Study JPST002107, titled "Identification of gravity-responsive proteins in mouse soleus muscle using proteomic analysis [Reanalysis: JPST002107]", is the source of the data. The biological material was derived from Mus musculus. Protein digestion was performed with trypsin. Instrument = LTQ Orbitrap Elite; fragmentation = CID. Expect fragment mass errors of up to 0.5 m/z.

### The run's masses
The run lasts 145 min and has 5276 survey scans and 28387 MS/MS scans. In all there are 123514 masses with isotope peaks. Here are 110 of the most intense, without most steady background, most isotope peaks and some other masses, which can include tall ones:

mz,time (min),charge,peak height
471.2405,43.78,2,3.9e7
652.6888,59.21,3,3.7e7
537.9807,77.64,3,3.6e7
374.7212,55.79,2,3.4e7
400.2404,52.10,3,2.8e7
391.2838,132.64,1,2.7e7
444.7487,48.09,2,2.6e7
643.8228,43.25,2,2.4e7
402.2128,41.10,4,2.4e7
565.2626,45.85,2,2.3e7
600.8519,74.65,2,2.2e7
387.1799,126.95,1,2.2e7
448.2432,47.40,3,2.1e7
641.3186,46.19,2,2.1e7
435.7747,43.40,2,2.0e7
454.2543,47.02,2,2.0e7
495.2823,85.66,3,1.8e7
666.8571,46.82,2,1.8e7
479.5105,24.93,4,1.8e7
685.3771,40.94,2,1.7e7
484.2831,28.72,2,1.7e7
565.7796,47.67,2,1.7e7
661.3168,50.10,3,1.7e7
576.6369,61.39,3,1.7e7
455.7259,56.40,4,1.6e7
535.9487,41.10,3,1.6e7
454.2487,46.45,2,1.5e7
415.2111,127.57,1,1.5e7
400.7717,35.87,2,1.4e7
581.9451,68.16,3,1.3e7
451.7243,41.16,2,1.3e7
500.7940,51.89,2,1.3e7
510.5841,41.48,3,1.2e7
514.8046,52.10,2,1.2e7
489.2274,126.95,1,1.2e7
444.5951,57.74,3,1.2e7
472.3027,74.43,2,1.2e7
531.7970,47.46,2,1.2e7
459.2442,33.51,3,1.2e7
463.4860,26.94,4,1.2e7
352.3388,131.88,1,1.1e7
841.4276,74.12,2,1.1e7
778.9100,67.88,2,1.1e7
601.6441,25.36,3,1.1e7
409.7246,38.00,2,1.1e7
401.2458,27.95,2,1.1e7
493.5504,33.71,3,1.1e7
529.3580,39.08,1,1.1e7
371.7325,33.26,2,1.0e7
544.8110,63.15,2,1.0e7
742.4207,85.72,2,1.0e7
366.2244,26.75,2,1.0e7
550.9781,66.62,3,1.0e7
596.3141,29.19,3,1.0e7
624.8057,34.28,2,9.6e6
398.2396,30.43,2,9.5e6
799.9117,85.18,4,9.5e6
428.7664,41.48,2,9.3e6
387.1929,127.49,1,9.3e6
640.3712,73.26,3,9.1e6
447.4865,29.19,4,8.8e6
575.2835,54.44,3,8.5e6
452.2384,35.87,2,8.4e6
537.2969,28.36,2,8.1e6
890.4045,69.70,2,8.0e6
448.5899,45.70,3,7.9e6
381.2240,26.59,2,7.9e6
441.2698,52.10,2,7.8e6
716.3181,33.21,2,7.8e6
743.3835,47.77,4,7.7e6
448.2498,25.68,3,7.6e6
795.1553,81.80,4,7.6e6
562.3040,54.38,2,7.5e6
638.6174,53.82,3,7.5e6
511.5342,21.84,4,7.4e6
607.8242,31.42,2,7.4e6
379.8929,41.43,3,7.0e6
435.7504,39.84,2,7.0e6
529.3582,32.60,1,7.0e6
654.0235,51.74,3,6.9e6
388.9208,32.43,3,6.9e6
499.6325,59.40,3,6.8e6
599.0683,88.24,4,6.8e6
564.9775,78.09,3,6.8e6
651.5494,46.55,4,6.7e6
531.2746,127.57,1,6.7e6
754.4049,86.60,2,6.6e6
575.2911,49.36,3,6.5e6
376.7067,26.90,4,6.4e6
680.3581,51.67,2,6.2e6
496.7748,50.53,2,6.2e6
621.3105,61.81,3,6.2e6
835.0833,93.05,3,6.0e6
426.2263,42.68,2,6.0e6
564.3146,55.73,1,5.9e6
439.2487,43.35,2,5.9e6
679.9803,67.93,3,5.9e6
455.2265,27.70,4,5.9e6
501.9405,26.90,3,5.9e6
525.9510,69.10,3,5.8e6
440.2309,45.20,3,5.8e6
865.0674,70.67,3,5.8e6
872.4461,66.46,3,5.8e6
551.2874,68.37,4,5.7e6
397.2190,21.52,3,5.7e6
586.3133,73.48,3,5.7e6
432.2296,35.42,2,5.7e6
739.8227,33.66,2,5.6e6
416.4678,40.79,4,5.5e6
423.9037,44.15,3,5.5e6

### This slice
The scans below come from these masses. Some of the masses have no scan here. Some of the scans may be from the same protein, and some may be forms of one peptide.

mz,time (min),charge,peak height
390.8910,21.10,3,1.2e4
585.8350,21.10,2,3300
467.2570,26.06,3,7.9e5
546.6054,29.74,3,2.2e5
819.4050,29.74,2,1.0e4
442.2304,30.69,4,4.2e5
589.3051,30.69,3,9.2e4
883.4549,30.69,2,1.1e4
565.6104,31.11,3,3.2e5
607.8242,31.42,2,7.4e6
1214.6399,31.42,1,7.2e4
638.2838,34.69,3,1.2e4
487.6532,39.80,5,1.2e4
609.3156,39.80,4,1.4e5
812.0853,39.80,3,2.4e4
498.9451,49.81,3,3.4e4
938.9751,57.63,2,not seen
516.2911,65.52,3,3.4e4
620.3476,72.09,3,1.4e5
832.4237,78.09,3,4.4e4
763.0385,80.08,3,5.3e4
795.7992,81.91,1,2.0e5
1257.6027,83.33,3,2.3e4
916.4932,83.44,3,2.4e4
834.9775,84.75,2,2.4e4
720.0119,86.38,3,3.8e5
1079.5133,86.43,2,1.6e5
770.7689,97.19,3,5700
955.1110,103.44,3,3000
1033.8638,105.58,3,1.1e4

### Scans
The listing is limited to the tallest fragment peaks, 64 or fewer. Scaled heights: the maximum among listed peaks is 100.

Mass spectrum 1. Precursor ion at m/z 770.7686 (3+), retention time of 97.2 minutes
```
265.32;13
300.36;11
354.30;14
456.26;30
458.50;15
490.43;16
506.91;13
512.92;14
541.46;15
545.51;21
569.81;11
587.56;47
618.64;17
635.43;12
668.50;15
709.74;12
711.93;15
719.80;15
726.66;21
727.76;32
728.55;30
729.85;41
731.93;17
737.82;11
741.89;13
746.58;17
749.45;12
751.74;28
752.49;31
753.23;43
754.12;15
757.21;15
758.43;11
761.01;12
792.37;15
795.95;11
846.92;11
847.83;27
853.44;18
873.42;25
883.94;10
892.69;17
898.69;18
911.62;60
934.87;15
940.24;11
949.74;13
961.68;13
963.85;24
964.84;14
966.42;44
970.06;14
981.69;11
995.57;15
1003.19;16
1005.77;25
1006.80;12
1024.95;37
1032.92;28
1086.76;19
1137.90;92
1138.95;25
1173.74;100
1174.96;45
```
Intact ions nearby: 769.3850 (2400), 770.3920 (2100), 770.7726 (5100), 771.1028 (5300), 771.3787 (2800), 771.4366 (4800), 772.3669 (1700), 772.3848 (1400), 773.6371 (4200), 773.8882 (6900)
What it could be:
  (+57.02)-MLRPLNELLPLAYIEDPKK, 40%
  M(+57.02)LRPLNELLPLAYIEDPKK, 15%
Peak assignments (best match): y10+ at 1173.74, b9+ at 1137.90, b7+ at 911.62, y10++ at 587.56, y6+ at 729.85, b8+ at 1024.95, b9+ M+1 at 1138.95, y8+ at 963.85, y7+ at 892.69, b5+ at 668.50, b3+ at 458.50, y8+ M+1 at 964.84, b9++ at 569.81

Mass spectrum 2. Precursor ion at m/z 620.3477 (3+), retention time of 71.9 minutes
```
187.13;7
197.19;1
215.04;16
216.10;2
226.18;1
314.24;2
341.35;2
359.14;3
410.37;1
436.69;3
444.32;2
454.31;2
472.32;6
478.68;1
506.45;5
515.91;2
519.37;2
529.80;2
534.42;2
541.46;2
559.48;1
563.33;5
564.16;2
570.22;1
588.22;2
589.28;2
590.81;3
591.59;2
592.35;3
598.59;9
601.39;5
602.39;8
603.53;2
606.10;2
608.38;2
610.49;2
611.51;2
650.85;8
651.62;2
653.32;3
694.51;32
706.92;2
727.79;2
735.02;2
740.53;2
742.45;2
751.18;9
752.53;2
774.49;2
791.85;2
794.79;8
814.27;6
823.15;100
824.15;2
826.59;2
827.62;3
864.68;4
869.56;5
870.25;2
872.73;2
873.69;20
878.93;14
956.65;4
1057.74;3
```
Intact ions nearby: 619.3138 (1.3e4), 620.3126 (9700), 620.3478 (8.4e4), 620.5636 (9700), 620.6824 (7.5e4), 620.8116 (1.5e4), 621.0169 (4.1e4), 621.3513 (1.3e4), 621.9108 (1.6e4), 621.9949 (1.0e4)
What it could be:
  LTGSLSGWTSPK(+57.02)DVILK, 30%
  LTGSLSGWTSPKDVILK(+57.02), 25%
  LTGSLSGWTSPKD(+57.02)VILK, 15%
Peak assignments (best match): y15++ at 823.15, y12++ or b13++ at 694.51, y16++ at 873.69, b2+ at 215.04, y13++ at 751.18, y11++ at 650.85, y7+ at 869.56, y8+ at 956.65, y9+ at 1057.74, b4+ at 359.14

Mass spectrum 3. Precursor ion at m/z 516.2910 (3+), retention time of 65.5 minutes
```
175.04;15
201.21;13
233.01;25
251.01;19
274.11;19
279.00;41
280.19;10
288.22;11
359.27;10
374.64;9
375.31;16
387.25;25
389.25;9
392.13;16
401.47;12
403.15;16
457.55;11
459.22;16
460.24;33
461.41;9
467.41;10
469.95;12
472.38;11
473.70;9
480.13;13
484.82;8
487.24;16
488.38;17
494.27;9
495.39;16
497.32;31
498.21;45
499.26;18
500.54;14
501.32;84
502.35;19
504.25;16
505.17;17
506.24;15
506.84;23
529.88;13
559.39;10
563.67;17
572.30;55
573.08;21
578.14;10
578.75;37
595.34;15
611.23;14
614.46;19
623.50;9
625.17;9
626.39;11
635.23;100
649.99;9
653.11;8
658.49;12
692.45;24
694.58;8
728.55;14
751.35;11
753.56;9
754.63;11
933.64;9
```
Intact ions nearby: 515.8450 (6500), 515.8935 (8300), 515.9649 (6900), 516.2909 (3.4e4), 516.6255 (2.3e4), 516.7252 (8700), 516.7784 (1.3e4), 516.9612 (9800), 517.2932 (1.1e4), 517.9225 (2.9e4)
What it could be:
  YDLLEK(+57.02)NINIVR, 70%
  YDLLE(+57.02)KNINIVR, 5%
Peak assignments (best match): y10++ at 635.23, y4+ at 501.32, b2+ at 279.00, y9++ at 578.75, y3+ at 387.25, y11++ at 692.45, a2+ at 251.01, y2+ at 274.11, y4+ M+1 at 502.35, y5+ at 614.46, b4+ at 505.17, b3+ at 392.13, b4-H2O+ at 487.24, y1+ at 175.04, b7++ at 467.41

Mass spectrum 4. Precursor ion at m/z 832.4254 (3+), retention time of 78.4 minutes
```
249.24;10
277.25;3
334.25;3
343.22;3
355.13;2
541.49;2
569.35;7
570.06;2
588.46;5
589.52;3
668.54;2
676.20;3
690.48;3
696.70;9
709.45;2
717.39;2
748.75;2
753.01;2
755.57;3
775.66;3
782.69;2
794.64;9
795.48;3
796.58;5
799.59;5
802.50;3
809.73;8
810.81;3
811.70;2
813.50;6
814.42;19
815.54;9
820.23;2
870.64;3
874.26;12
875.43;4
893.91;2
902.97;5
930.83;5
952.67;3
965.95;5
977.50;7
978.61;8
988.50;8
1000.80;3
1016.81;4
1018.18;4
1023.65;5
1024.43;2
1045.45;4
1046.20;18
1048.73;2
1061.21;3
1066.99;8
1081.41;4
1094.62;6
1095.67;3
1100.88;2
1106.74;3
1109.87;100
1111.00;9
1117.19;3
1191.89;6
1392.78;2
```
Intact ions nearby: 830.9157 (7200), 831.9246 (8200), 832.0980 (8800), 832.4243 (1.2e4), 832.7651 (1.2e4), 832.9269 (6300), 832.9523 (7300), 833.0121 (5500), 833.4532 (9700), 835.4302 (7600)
What it could be:
  IYGADDIELLPEAQN(+0.98)KAEIYTK, 60%
  IYGADDIELLPEAQ(+0.98)NKAEIYTK, 30%
Peak assignments (best match): y20++ at 1109.87, y18++ at 1046.20, y15++ at 874.26, a2+ at 249.24, y12++ at 696.70, y21+++ at 794.64, y17++ at 988.50, b3+ at 334.25, b2+ at 277.25, y12+ at 1392.78

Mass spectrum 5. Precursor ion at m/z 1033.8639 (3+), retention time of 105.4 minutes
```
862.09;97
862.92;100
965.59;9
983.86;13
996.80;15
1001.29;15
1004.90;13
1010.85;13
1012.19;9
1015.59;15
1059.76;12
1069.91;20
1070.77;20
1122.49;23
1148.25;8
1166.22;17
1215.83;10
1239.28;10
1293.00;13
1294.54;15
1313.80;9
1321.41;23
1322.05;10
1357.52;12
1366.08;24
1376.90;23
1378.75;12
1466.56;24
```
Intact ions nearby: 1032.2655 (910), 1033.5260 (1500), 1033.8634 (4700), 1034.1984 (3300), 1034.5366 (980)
What it could be:
  APSDSGPGTSFLGSDPAWASNLFVPLPVRR as its M+1 isotope, 55%
Peak assignments: y15++ at 862.09, y25++ at 1321.41, b15+ at 1376.90, y24++ at 1293.00, y8+ at 983.86, y22++ at 1215.83

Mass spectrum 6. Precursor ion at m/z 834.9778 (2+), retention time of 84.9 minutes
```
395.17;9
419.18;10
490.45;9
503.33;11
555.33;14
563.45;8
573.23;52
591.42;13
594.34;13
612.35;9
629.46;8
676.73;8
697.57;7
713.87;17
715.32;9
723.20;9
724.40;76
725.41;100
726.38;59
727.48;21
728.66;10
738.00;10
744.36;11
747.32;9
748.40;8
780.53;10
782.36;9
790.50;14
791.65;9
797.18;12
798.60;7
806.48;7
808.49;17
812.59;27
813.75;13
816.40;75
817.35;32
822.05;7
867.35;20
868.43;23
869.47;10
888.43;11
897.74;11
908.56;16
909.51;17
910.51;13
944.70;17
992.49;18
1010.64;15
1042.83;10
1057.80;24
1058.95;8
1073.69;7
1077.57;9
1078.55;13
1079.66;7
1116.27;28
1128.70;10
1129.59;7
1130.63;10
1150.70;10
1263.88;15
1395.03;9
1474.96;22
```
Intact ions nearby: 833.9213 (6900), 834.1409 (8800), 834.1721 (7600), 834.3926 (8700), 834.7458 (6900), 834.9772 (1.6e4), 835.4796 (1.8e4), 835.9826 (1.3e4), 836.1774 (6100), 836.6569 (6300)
What it could be:
  LREAAALGDIREVQK, 95%
Peak assignments: b7+ at 725.41, b7+ M+1 at 726.38, y9+ at 1057.80, y8+ at 944.70, b10+ at 1010.64, b6-H2O+ at 594.34, y4+ at 503.33, b9+ at 897.74, y10+ at 1128.70, b13+ at 1395.03, b8+ at 782.36, b6+ at 612.35, y9+ M+1 at 1058.95, y10+ M+1 at 1129.59, a7+ at 697.57

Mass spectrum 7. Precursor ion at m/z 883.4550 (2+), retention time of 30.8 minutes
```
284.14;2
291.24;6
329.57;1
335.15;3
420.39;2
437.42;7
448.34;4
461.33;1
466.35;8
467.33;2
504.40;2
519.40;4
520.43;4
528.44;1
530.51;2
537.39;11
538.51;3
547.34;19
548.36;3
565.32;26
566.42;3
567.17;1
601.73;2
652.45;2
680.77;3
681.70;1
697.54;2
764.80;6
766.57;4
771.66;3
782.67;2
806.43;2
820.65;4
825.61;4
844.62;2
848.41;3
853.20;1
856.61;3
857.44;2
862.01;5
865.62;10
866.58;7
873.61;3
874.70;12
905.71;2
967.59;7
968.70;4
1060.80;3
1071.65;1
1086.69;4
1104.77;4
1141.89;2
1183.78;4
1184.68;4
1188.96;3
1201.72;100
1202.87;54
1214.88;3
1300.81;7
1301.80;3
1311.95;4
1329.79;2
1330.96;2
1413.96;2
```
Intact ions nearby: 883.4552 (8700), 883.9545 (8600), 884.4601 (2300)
What it could be:
  HTNLVPHGTEKDVYR, 99%
Peak assignments: y10+ at 1201.72, y10+ M+1 at 1202.87, b5+ at 565.32, b5-H2O+ at 547.34, p-H2O++ at 874.70, a5+ at 537.39, b4+ at 466.35, y8+ at 967.59, y3+ at 437.42, y11+ at 1300.81, y10-NH3+ at 1184.68, y8+ M+1 at 968.70, b4-H2O+ at 448.34, y10-H2O+ at 1183.78, y9+ at 1104.77, b8+ at 856.61, b11+ at 1214.88, b5+ M+1 at 566.42, y12+ at 1413.96, b12+ at 1329.79, b12+ M+1 at 1330.96, b8+ M+1 at 857.44, b4+ M+1 at 467.33

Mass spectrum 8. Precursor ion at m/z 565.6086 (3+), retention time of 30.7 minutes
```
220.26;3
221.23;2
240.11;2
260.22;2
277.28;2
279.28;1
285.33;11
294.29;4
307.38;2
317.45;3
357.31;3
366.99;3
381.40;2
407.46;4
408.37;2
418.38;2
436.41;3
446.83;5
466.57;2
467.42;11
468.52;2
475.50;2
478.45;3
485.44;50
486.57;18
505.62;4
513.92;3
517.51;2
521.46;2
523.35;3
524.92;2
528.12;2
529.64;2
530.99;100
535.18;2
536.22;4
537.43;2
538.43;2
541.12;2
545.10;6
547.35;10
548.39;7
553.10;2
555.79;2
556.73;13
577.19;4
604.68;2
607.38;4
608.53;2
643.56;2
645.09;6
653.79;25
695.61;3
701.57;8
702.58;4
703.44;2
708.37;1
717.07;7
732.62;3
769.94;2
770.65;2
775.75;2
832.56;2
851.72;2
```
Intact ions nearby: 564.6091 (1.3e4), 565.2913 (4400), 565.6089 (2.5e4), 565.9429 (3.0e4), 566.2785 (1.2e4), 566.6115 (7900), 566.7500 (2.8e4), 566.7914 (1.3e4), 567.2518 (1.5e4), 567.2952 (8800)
What it could be:
  (+57.02)-VHLAEPSGDPAKEC(+57.02)K, 60%
  VH(+57.02)LAEPSGDPAKEC(+57.02)K, 25%
Peak assignments (best match): b10++ at 530.99, y4-NH3+ at 547.35, y13++ at 701.57, y12++ at 645.09, y10++ at 545.10, b2+ at 294.29, b5+ at 607.38, b3+ at 407.46, y3+ at 436.41, y6+ at 732.62, b4+ at 478.45, b5+ M+1 at 608.53

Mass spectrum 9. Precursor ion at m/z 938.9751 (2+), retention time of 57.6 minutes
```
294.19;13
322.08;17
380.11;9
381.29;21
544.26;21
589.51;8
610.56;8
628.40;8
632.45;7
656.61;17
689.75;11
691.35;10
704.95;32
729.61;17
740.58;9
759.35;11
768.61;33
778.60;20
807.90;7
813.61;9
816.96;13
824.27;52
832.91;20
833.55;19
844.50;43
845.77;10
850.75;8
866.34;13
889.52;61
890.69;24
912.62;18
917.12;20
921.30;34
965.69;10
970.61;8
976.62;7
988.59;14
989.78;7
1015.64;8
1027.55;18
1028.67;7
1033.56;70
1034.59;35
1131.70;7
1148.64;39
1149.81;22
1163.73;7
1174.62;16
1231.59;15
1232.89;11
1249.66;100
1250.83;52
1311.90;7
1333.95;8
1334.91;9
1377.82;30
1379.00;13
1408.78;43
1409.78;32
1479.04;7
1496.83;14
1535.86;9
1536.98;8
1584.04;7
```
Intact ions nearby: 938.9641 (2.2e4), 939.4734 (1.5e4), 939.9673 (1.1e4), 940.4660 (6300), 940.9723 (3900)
What it could be:
  VIEGTKTDGSPTFYSFK, 99%
Peak assignments: y11+ at 1249.66, y9+ at 1033.56, y7+ at 889.52, y11+ M+1 at 1250.83, b8+ at 844.50, y10+ at 1148.64, y9+ M+1 at 1034.59, y14++ at 768.61, y12+ at 1377.82, y7+ M+1 at 890.69, y10+ M+1 at 1149.81, y3+ or b4-H2O+ at 381.29, y4+ at 544.26, y15++ at 832.91, b7+ at 729.61, y11-H2O+ at 1231.59, b10+ at 988.59, b14+ at 1496.83, y2+ at 294.19, y12+ M+1 at 1379.00, y12++ at 689.75, y5+ at 691.35, y14+ at 1535.86, b10-H2O+ at 970.61, y14+ M+1 at 1536.98, b6-H2O+ at 610.56, y9-H2O+ at 1015.64, b6+ at 628.40, y10-NH3+ at 1131.70, y8+ at 976.62, b10+ M+1 at 989.78

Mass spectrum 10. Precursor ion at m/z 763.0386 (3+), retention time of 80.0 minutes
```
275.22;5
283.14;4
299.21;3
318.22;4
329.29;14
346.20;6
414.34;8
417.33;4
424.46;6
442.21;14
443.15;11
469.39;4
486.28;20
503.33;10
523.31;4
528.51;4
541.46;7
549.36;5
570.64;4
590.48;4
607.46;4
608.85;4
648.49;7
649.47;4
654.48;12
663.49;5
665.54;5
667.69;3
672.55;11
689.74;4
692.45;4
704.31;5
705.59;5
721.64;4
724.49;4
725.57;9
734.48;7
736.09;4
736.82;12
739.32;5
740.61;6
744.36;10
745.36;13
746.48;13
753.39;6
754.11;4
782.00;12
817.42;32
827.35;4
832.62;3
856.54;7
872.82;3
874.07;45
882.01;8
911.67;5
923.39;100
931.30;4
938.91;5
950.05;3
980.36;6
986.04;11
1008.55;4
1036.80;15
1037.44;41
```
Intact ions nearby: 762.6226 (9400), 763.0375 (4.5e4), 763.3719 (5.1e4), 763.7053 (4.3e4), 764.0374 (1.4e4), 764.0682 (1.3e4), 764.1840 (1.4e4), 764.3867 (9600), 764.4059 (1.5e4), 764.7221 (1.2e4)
What it could be:
  DVGGIVLAN(+0.98)AC(+57.02)GPC(+57.02)IGQWDRK, 80%
  DVGGIVLANAC(+57.02)GPC(+57.02)IGQ(+0.98)WDRK, 10%
Peak assignments (best match): y16++ at 923.39, y15++ at 874.07, y19++ at 1037.44, y14++ at 817.42, b5+ at 442.21, b4+ at 329.29, b7+ at 654.48, y13++ at 782.00, b8+ at 725.57, b6+ at 541.46, b10+ at 911.67, y12++ at 724.49

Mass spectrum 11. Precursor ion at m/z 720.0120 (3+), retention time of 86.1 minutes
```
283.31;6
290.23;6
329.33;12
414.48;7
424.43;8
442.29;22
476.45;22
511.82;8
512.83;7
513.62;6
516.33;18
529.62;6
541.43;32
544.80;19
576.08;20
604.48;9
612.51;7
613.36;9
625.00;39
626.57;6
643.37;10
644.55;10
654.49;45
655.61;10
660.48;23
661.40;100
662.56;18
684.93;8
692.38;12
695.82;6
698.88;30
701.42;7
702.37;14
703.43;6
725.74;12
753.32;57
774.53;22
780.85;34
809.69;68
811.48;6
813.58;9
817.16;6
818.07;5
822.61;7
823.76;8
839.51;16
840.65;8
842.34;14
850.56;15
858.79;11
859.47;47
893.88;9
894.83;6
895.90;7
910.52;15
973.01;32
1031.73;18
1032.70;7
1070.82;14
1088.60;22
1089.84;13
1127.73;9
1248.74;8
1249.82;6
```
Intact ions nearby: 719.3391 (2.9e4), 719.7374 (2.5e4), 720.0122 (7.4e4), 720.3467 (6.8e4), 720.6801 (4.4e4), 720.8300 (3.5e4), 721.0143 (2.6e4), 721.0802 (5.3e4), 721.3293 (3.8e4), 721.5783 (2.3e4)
What it could be:
  DVGGIVLANAC(+57.02)GPC(+57.02)IGQWDR, 99%
Peak assignments: y5+ at 661.40, y14++ at 809.69, y13++ at 753.32, b7+ at 654.49, y10++ at 625.00, b6+ at 541.43, y11++ at 660.48, y9+ at 1088.60, y3+ at 476.45, y6+ at 774.53, b5+ at 442.29, y9++ at 544.80, y8++ at 516.33, y5+ M+1 at 662.56, b9+ at 839.51, b10+ at 910.52, b17++ at 842.34, b4+ at 329.33, y5-H2O+ at 643.37, b7+ M+1 at 655.61, y4+ at 604.48, b12+ at 1127.73, y10+ at 1248.74, b9+ M+1 at 840.65, b9-NH3+ at 822.61, y2+ at 290.23, a7+ at 626.57, y10+ M+1 at 1249.82

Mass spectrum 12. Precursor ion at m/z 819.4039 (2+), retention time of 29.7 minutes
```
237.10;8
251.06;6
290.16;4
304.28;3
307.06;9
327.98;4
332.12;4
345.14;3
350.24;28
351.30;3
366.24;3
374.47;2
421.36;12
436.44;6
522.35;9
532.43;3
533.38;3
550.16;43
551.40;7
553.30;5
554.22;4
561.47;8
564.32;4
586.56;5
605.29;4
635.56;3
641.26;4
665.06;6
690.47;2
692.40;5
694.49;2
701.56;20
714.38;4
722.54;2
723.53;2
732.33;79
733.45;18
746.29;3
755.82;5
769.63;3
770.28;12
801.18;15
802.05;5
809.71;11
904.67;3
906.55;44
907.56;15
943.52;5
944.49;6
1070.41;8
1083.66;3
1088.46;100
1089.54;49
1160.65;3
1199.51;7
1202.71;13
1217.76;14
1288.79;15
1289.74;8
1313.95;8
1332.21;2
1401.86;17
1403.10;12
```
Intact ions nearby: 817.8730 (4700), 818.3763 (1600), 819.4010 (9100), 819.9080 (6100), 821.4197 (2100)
What it could be:
  VHLAEPSGDPAKEC(+57.02)K, 99%
Peak assignments: y10+ at 1088.46, y6+ at 732.33, y10+ M+1 at 1089.54, b9+ at 906.55, b5+ at 550.16, b3+ at 350.24, y13++ at 701.56, y6+ M+1 at 733.45, y13+ at 1401.86, b9+ M+1 at 907.56, y12+ at 1288.79, y11+ at 1217.76, b12+ at 1202.71, y14++ at 770.28, b4+ at 421.36, y2+ at 307.06, a5+ at 522.35, b2+ at 237.10, y12+ M+1 at 1289.74, y10-H2O+ at 1070.41, y11-H2O+ at 1199.51, y2-NH3+ at 290.16, y6-H2O+ at 714.38, b3-H2O+ at 332.12, y4+ at 564.32, b5-H2O+ at 532.43, y8+ at 904.67, y5+ at 635.56, b3+ M+1 at 351.30

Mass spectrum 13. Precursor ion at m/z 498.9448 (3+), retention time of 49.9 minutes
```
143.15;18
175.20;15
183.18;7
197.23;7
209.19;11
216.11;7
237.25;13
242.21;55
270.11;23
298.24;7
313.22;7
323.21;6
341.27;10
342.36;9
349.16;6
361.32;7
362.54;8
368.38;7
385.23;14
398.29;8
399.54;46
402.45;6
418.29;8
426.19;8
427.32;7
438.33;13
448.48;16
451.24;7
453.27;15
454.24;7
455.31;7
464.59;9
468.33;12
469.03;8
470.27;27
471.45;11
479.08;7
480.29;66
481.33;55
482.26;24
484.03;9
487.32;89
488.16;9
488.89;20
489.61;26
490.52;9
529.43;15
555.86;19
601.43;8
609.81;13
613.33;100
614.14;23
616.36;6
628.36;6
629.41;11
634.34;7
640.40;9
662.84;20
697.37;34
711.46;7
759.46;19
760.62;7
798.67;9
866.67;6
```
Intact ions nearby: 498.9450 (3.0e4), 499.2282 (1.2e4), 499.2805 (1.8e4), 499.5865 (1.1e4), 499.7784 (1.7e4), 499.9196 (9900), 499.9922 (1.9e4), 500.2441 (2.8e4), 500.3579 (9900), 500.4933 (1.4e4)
What it could be:
  (+57.02)-LVDIKGDPIPNEK, 75%
Peak assignments: y11++ at 613.33, y4+ at 487.32, b4-H2O+ at 480.29, a2+ at 242.21, b7++ at 399.54, y6+ at 697.37, y4-NH3+ or a4+ at 470.27, b2+ at 270.11, y12++ at 662.84, y10++ at 555.86, a1+ at 143.15, b8++ at 448.48, b3+ at 385.23, y4+ M+1 at 488.16, b11-H2O++ at 601.43, y6++ at 349.16

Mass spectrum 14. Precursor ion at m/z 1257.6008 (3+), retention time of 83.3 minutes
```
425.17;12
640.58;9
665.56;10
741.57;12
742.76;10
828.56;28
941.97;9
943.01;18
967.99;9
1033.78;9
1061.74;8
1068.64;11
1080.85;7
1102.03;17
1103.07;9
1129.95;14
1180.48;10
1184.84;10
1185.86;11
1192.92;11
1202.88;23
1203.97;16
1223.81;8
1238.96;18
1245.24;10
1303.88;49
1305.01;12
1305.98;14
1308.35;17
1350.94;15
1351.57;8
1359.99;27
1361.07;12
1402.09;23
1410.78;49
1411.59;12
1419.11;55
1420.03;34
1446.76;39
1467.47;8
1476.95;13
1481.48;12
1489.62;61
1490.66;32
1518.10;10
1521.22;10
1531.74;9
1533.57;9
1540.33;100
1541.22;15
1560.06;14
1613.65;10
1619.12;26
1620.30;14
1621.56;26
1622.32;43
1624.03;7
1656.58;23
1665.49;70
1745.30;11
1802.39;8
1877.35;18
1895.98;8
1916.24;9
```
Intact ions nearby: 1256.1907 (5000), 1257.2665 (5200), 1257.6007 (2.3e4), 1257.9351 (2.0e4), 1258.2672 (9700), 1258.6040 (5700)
What it could be:
  AQELSYTSATTTDQ(+0.98)HGLAEFSIDTTC(+57.02)ISGSSLHIK, 85%
Peak assignments: y29++ at 1540.33, y31++ at 1665.49, y28++ at 1489.62, y13+ at 1419.11, y26++ at 1410.78, y12+ at 1303.88, y13+ M+1 at 1420.03, y8+ at 828.56, y15+ at 1619.12, y11+ at 1202.88, y31-H2O++ at 1656.58, y26-H2O++ or y13-NH3+ at 1402.09, y10+ at 1102.03, y11+ M+1 at 1203.97, y15+ M+1 at 1620.30, y12+ M+1 at 1305.01, y7+ at 741.57, y22-H2O++ at 1192.92, y11-H2O+ at 1184.84, y10+ M+1 at 1103.07, y9+ at 941.97, y25-H2O++ at 1351.57

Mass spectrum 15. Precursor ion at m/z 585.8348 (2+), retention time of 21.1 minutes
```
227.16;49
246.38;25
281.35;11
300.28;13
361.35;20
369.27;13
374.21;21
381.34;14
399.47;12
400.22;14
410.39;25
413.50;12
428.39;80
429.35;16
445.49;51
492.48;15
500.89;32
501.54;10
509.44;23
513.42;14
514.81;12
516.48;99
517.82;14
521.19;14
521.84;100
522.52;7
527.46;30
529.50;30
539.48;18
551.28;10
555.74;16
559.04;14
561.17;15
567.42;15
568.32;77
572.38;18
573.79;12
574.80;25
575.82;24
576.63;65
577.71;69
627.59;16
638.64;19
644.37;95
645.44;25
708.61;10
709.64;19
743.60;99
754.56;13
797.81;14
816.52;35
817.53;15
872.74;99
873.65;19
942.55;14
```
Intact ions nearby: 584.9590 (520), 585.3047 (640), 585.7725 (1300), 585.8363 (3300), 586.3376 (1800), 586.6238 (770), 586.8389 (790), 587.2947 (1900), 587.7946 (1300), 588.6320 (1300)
What it could be:
  LGKEVQAAQAR, 99%
Peak assignments: y7+ at 743.60, y5+ at 516.48, y8+ at 872.74, y6+ at 644.37, b4+ at 428.39, p-H2O++ at 576.63, y4+ at 445.49, y9++ at 500.89, b5+ at 527.46, y10++ at 529.50, b4-H2O+ at 410.39, y6+ M+1 at 645.44, y2+ at 246.38, b5-H2O+ at 509.44, y3+ at 374.21, b7-NH3+ at 709.64, y8+ M+1 at 873.65, b4+ M+1 at 429.35, b8+ at 797.81, b3-H2O+ at 281.35, b7-H2O+ at 708.61

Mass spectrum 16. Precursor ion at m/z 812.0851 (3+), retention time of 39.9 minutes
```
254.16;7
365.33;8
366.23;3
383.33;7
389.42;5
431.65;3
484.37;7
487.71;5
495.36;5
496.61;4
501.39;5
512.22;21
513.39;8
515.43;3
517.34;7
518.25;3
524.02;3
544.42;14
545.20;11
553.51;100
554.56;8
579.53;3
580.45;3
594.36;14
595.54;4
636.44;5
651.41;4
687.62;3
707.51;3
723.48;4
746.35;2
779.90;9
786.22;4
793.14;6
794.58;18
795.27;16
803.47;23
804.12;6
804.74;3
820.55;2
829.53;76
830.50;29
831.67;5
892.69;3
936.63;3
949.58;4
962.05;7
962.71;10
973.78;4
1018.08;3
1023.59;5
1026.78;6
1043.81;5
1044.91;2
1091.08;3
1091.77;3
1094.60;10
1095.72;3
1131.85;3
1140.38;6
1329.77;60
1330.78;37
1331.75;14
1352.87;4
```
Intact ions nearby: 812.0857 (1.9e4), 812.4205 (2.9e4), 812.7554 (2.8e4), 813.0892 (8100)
What it could be:
  RPEEPPRKDPSSNDPLTETIR, 99%
Peak assignments: b9++ at 553.51, y7+ at 829.53, y12+ at 1329.77, y12+ M+1 at 1330.78, y7+ M+1 at 830.50, b14++ at 803.47, b4+ at 512.22, b14-H2O++ at 794.58, b9-H2O++ at 544.42, b4+ M+1 at 513.39, y17++ at 962.05, b2+ at 254.16, b3+ at 383.33, y18++ at 1026.78, y3+ at 389.42, b18++ at 1023.59, y4-NH3+ at 501.39, y19++ at 1091.08

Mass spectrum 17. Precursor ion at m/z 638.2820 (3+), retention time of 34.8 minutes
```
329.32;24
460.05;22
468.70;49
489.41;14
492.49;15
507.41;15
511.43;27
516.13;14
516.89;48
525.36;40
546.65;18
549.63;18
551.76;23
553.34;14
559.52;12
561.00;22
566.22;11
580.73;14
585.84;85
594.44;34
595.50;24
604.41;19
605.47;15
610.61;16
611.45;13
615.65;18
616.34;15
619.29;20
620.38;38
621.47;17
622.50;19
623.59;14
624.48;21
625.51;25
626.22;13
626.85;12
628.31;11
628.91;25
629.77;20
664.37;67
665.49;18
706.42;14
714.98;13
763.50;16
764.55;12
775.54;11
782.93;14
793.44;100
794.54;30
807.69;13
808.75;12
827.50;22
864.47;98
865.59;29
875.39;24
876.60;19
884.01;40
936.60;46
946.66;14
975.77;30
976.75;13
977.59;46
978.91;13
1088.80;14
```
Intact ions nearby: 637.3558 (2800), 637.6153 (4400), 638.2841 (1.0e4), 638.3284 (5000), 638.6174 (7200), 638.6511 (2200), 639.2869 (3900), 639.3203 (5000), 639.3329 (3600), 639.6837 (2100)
What it could be:
  C(+57.02)SKESNTELAEDC(+57.02)EIK, 99%
Peak assignments: y6+ at 793.44, y7+ at 864.47, y5+ at 664.37, b8++ at 468.70, b8+ at 936.60, y8+ at 977.59, b15++ at 884.01, b9++ at 525.36, y6+ M+1 at 794.54, y7+ M+1 at 865.59, b11++ at 625.51, b14++ at 827.50, b10++ at 561.00, y10++ at 604.41, y5+ M+1 at 665.49, y8++ at 489.41, b6+ at 706.42

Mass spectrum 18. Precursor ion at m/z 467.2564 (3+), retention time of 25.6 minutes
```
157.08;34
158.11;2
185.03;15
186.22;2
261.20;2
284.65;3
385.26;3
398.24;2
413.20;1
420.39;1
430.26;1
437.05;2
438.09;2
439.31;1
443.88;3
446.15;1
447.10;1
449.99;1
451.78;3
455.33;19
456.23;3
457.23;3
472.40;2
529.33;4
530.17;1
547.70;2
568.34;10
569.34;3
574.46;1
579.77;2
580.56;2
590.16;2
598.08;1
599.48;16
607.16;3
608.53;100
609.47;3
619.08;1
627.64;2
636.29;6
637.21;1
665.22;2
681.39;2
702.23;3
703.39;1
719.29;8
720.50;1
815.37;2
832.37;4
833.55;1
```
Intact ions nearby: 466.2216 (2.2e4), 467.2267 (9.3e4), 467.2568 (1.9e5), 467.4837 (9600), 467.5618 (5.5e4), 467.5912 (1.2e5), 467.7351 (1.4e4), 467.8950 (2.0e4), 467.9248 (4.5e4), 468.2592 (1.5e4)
What it could be:
  ALGTNPTNAEVK(+57.02)K, 60%
  ALGTNPTNAE(+57.02)VKK, 10%
  ALGTNPTNAEVKK(+57.02), 5%
Peak assignments (best match): y11++ at 608.53, a2+ at 157.08, y11-H2O++ at 599.48, b2+ at 185.03, y9++ at 529.33, b8++ at 385.26

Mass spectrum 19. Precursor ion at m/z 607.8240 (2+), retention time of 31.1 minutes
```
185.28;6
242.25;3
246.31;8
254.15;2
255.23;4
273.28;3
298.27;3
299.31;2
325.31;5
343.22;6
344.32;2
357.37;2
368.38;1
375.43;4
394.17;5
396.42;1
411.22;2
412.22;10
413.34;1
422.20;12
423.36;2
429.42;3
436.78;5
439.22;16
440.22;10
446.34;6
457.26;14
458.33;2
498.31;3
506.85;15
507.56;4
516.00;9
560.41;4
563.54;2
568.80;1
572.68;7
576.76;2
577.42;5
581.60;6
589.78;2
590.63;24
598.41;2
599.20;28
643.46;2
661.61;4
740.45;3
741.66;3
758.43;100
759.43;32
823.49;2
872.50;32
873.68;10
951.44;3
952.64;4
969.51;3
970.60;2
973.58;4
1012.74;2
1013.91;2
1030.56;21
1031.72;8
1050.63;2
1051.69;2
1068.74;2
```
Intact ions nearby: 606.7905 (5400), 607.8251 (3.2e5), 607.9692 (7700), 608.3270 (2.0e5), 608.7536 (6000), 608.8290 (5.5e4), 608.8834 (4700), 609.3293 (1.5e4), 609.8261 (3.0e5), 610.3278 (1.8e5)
What it could be:
  ALGTNPTNAEVK, 99%
Peak assignments: y7+ at 758.43, y8+ at 872.50, y7+ M+1 at 759.43, p-H2O++ at 599.20, y10+ at 1030.56, b5-H2O+ at 439.22, y10-H2O++ at 506.85, b5+ at 457.26, y8+ M+1 at 873.68, y10++ at 516.00, y10+ M+1 at 1031.72, y2+ at 246.31, b4+ at 343.22, b2+ at 185.28, y4+ at 446.34, b4-H2O+ at 325.31, y8++ at 436.78, y5+ at 560.41, y9+ at 973.58, b10+ at 969.51, b10-H2O+ at 951.44, b3+ at 242.25, y7-H2O+ at 740.45, b10+ M+1 at 970.60, b9-NH3+ at 823.49, b5+ M+1 at 458.33

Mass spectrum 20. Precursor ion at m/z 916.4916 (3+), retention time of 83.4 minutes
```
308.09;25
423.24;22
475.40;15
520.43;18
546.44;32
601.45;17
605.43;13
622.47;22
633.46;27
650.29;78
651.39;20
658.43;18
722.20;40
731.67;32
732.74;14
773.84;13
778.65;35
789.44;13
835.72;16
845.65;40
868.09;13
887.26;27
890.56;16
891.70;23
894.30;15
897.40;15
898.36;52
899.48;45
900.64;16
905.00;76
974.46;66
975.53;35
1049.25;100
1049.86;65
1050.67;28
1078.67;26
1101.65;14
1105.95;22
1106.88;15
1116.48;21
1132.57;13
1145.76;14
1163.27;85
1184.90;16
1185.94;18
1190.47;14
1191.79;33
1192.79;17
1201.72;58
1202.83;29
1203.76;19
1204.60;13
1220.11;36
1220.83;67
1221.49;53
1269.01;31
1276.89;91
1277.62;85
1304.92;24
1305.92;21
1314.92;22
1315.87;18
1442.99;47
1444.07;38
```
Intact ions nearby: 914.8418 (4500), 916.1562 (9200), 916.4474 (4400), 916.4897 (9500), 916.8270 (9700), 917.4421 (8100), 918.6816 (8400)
What it could be:
  GHLDNISNNLLIGAINIENGKANSVR as its M+1 isotope, 30%
  GHLDNISNN(+0.98)LLIGAINIENGKANSVR, 10%
  GHLDN(+0.98)ISNNLLIGAINIENGKANSVR, 10%
  GHLDNISN(+0.98)NLLIGAINIENGKANSVR, 10%
Peak assignments (best match): y20++ at 1049.25, y24++ at 1276.89, b6+ at 650.29, y9+ at 974.46, y11+ at 1201.72, y14+ at 1442.99, y14++ at 722.20, y8+ at 845.65, y14+ M+1 at 1444.07, y23++ at 1220.11, y9+ M+1 at 975.53, y15++ at 778.65, b11+ at 1191.79, y7+ at 731.67, y5+ at 546.44, y11+ M+1 at 1202.83, b6-NH3+ at 633.46, b17++ at 887.26, b10+ at 1078.67, b12+ at 1304.92, y17++ at 891.70, b4+ at 423.24, y21++ at 1105.95, y12+ at 1314.92, a6+ at 622.47, b12+ M+1 at 1305.92, b6+ M+1 at 651.39, y12+ M+1 at 1315.87, b5-NH3+ at 520.43, y11++ at 601.45, b11+ M+1 at 1192.79, y25+++ at 897.40, y4+ at 475.40, y7+ M+1 at 732.74, b15++ at 773.84

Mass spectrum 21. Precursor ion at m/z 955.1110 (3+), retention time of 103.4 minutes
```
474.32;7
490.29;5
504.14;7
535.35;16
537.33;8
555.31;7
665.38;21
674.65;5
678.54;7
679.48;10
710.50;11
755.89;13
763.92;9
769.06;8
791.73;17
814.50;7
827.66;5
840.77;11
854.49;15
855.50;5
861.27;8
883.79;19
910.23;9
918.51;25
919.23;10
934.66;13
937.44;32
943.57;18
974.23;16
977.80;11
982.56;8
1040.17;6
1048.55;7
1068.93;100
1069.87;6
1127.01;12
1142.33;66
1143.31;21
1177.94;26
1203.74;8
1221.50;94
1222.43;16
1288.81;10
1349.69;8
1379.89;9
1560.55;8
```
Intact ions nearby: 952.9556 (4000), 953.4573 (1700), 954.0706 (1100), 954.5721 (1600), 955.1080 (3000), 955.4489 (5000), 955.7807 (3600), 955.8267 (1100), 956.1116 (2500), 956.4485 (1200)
What it could be:
  DGSYSAFGDQN(+0.98)GEREGNTWLTAFVLK, 85%
Peak assignments: y19++ at 1068.93, y22++ at 1221.50, y20++ at 1142.33, y21++ at 1177.94, y16++ at 918.51, b13++ at 665.38, y7+ at 791.73, y8+ at 977.80, b7-H2O+ at 710.50, y15++ at 861.27, y17++ at 982.56, y6+ at 678.54, y18++ at 1040.17, b16-H2O++ at 827.66

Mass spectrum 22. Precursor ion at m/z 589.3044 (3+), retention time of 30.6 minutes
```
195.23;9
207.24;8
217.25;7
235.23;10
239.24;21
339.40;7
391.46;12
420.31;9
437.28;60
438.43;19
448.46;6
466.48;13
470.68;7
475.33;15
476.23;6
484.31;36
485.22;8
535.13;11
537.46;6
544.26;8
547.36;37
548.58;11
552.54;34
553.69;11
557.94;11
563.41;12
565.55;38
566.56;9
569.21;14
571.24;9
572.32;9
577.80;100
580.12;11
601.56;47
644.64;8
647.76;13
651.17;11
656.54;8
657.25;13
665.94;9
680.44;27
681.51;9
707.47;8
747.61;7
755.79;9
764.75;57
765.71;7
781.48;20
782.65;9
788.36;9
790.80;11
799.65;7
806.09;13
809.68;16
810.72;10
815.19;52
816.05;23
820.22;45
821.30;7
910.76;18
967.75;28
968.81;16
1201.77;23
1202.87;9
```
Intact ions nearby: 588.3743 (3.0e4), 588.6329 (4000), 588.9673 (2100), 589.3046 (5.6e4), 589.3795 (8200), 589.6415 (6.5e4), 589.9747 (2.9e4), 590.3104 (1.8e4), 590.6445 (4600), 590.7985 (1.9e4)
Same neutral mass as scan 7, in a different charge state and at about the same time. Recurring here: that scan's b4+, b5+, y3+, y8+ and y10+.
What it could be:
  HTNLVPHGTEKDVYR, 99%
Peak assignments: y3+ at 437.28, y13++ at 764.75, y14++ at 815.19, y10++ at 601.56, b5+ at 565.55, b5-H2O+ at 547.36, y8++ at 484.31, y4+ at 552.54, y8+ at 967.75, y5+ at 680.44, y10+ at 1201.77, b2+ at 239.24, y3+ M+1 at 438.43, y7+ at 910.76, y8+ M+1 at 968.81, y6+ at 809.68, b4+ at 466.48, b7-H2O++ at 391.46, y4+ M+1 at 553.69, b10-H2O++ at 535.13, y11++ at 651.17, y6+ M+1 at 810.72, y13-H2O++ at 755.79, y5+ M+1 at 681.51, b5+ M+1 at 566.56, y10+ M+1 at 1202.87, b12-H2O++ at 656.54, y12++ at 707.47, b6-H2O+ at 644.64, b7+ at 799.65, b9-H2O++ at 470.68, b4-H2O+ at 448.46, a5+ at 537.46

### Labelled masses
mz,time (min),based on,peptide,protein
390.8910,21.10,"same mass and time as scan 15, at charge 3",LGKEVQAAQAR,Apoe
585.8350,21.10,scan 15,LGKEVQAAQAR,Apoe
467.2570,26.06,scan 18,ALGTNPTNAEVK(+57.02)K (uncertain),"Myl1, if the peptide is right"
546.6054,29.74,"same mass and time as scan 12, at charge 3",VHLAEPSGDPAKEC(+57.02)K,Phpt1
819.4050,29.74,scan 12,VHLAEPSGDPAKEC(+57.02)K,Phpt1
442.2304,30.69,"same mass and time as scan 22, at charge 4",HTNLVPHGTEKDVYR,Mug1
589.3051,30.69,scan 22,HTNLVPHGTEKDVYR,Mug1
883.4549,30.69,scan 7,HTNLVPHGTEKDVYR,Mug1
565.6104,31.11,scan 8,(+57.02)-VHLAEPSGDPAKEC(+57.02)K (site uncertain),Phpt1
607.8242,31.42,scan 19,ALGTNPTNAEVK,Myl1
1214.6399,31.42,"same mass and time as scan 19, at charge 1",ALGTNPTNAEVK,Myl1
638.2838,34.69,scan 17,C(+57.02)SKESNTELAEDC(+57.02)EIK,Kng1
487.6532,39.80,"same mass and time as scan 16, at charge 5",RPEEPPRKDPSSNDPLTETIR,Mug1
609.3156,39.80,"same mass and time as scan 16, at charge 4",RPEEPPRKDPSSNDPLTETIR,Mug1
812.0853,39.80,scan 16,RPEEPPRKDPSSNDPLTETIR,Mug1
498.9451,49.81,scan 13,(+57.02)-LVDIKGDPIPNEK (uncertain),"Mug1, if the peptide is right"
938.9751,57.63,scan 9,VIEGTKTDGSPTFYSFK,Kng1
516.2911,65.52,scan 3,YDLLEK(+57.02)NINIVR (uncertain),"Aco2, if the peptide is right"
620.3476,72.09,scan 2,LTGSLSGWTSPK(+57.02)DVILK (only a guess),"Aco2, if the peptide is right"
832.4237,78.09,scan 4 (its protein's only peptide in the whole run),IYGADDIELLPEAQN(+0.98)KAEIYTK (site uncertain),Mthfd1 (rests on one peptide)
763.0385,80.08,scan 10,DVGGIVLAN(+0.98)AC(+57.02)GPC(+57.02)IGQWDRK (site uncertain),Aco2
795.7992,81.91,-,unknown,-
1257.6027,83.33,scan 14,AQELSYTSATTTDQ(+0.98)HGLAEFSIDTTC(+57.02)ISGSSLHIK,Mug1
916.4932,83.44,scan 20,GHLDNISNNLLIGAINIENGKANSVR as its M+1 isotope (only a guess),"Aco2, if the peptide is right"
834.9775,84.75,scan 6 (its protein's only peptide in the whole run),LREAAALGDIREVQK,Ankrd40 (rests on one peptide)
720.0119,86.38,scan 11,DVGGIVLANAC(+57.02)GPC(+57.02)IGQWDR,Aco2
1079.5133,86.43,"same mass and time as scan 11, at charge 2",DVGGIVLANAC(+57.02)GPC(+57.02)IGQWDR,Aco2
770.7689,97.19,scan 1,(+57.02)-MLRPLNELLPLAYIEDPKK (only a guess),"Mug1, if the peptide is right"
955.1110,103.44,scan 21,DGSYSAFGDQN(+0.98)GEREGNTWLTAFVLK,Mug1 (or a close relative)
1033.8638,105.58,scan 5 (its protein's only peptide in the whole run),APSDSGPGTSFLGSDPAWASNLFVPLPVRR as its M+1 isotope (uncertain),"Phyhd1, if the peptide is right (rests on one peptide)"

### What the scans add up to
- Scans 7, 14, 16, 21 and 22: 4 peptides of Murinoglobulin-1 (Mug1, P28665). These scans cover residues 378-412, 645-659, 714-734 and 1024-1049 of its 1476 residues. 1 of the peptides could also come from a close relative. Scans 1 and 13 may belong here too.
- Scans 9 and 17: 2 peptides of Kininogen-1 (Kng1, O08677). These scans cover residues 59-75 and 327-342 of its 661 residues.
- Scans 10 and 11: 2 peptides of Aconitate hydratase, mitochondrial (Aco2, Q99KI0). These scans cover residues 438-458 of its 780 residues. Scans 2, 3 and 20 may belong here too.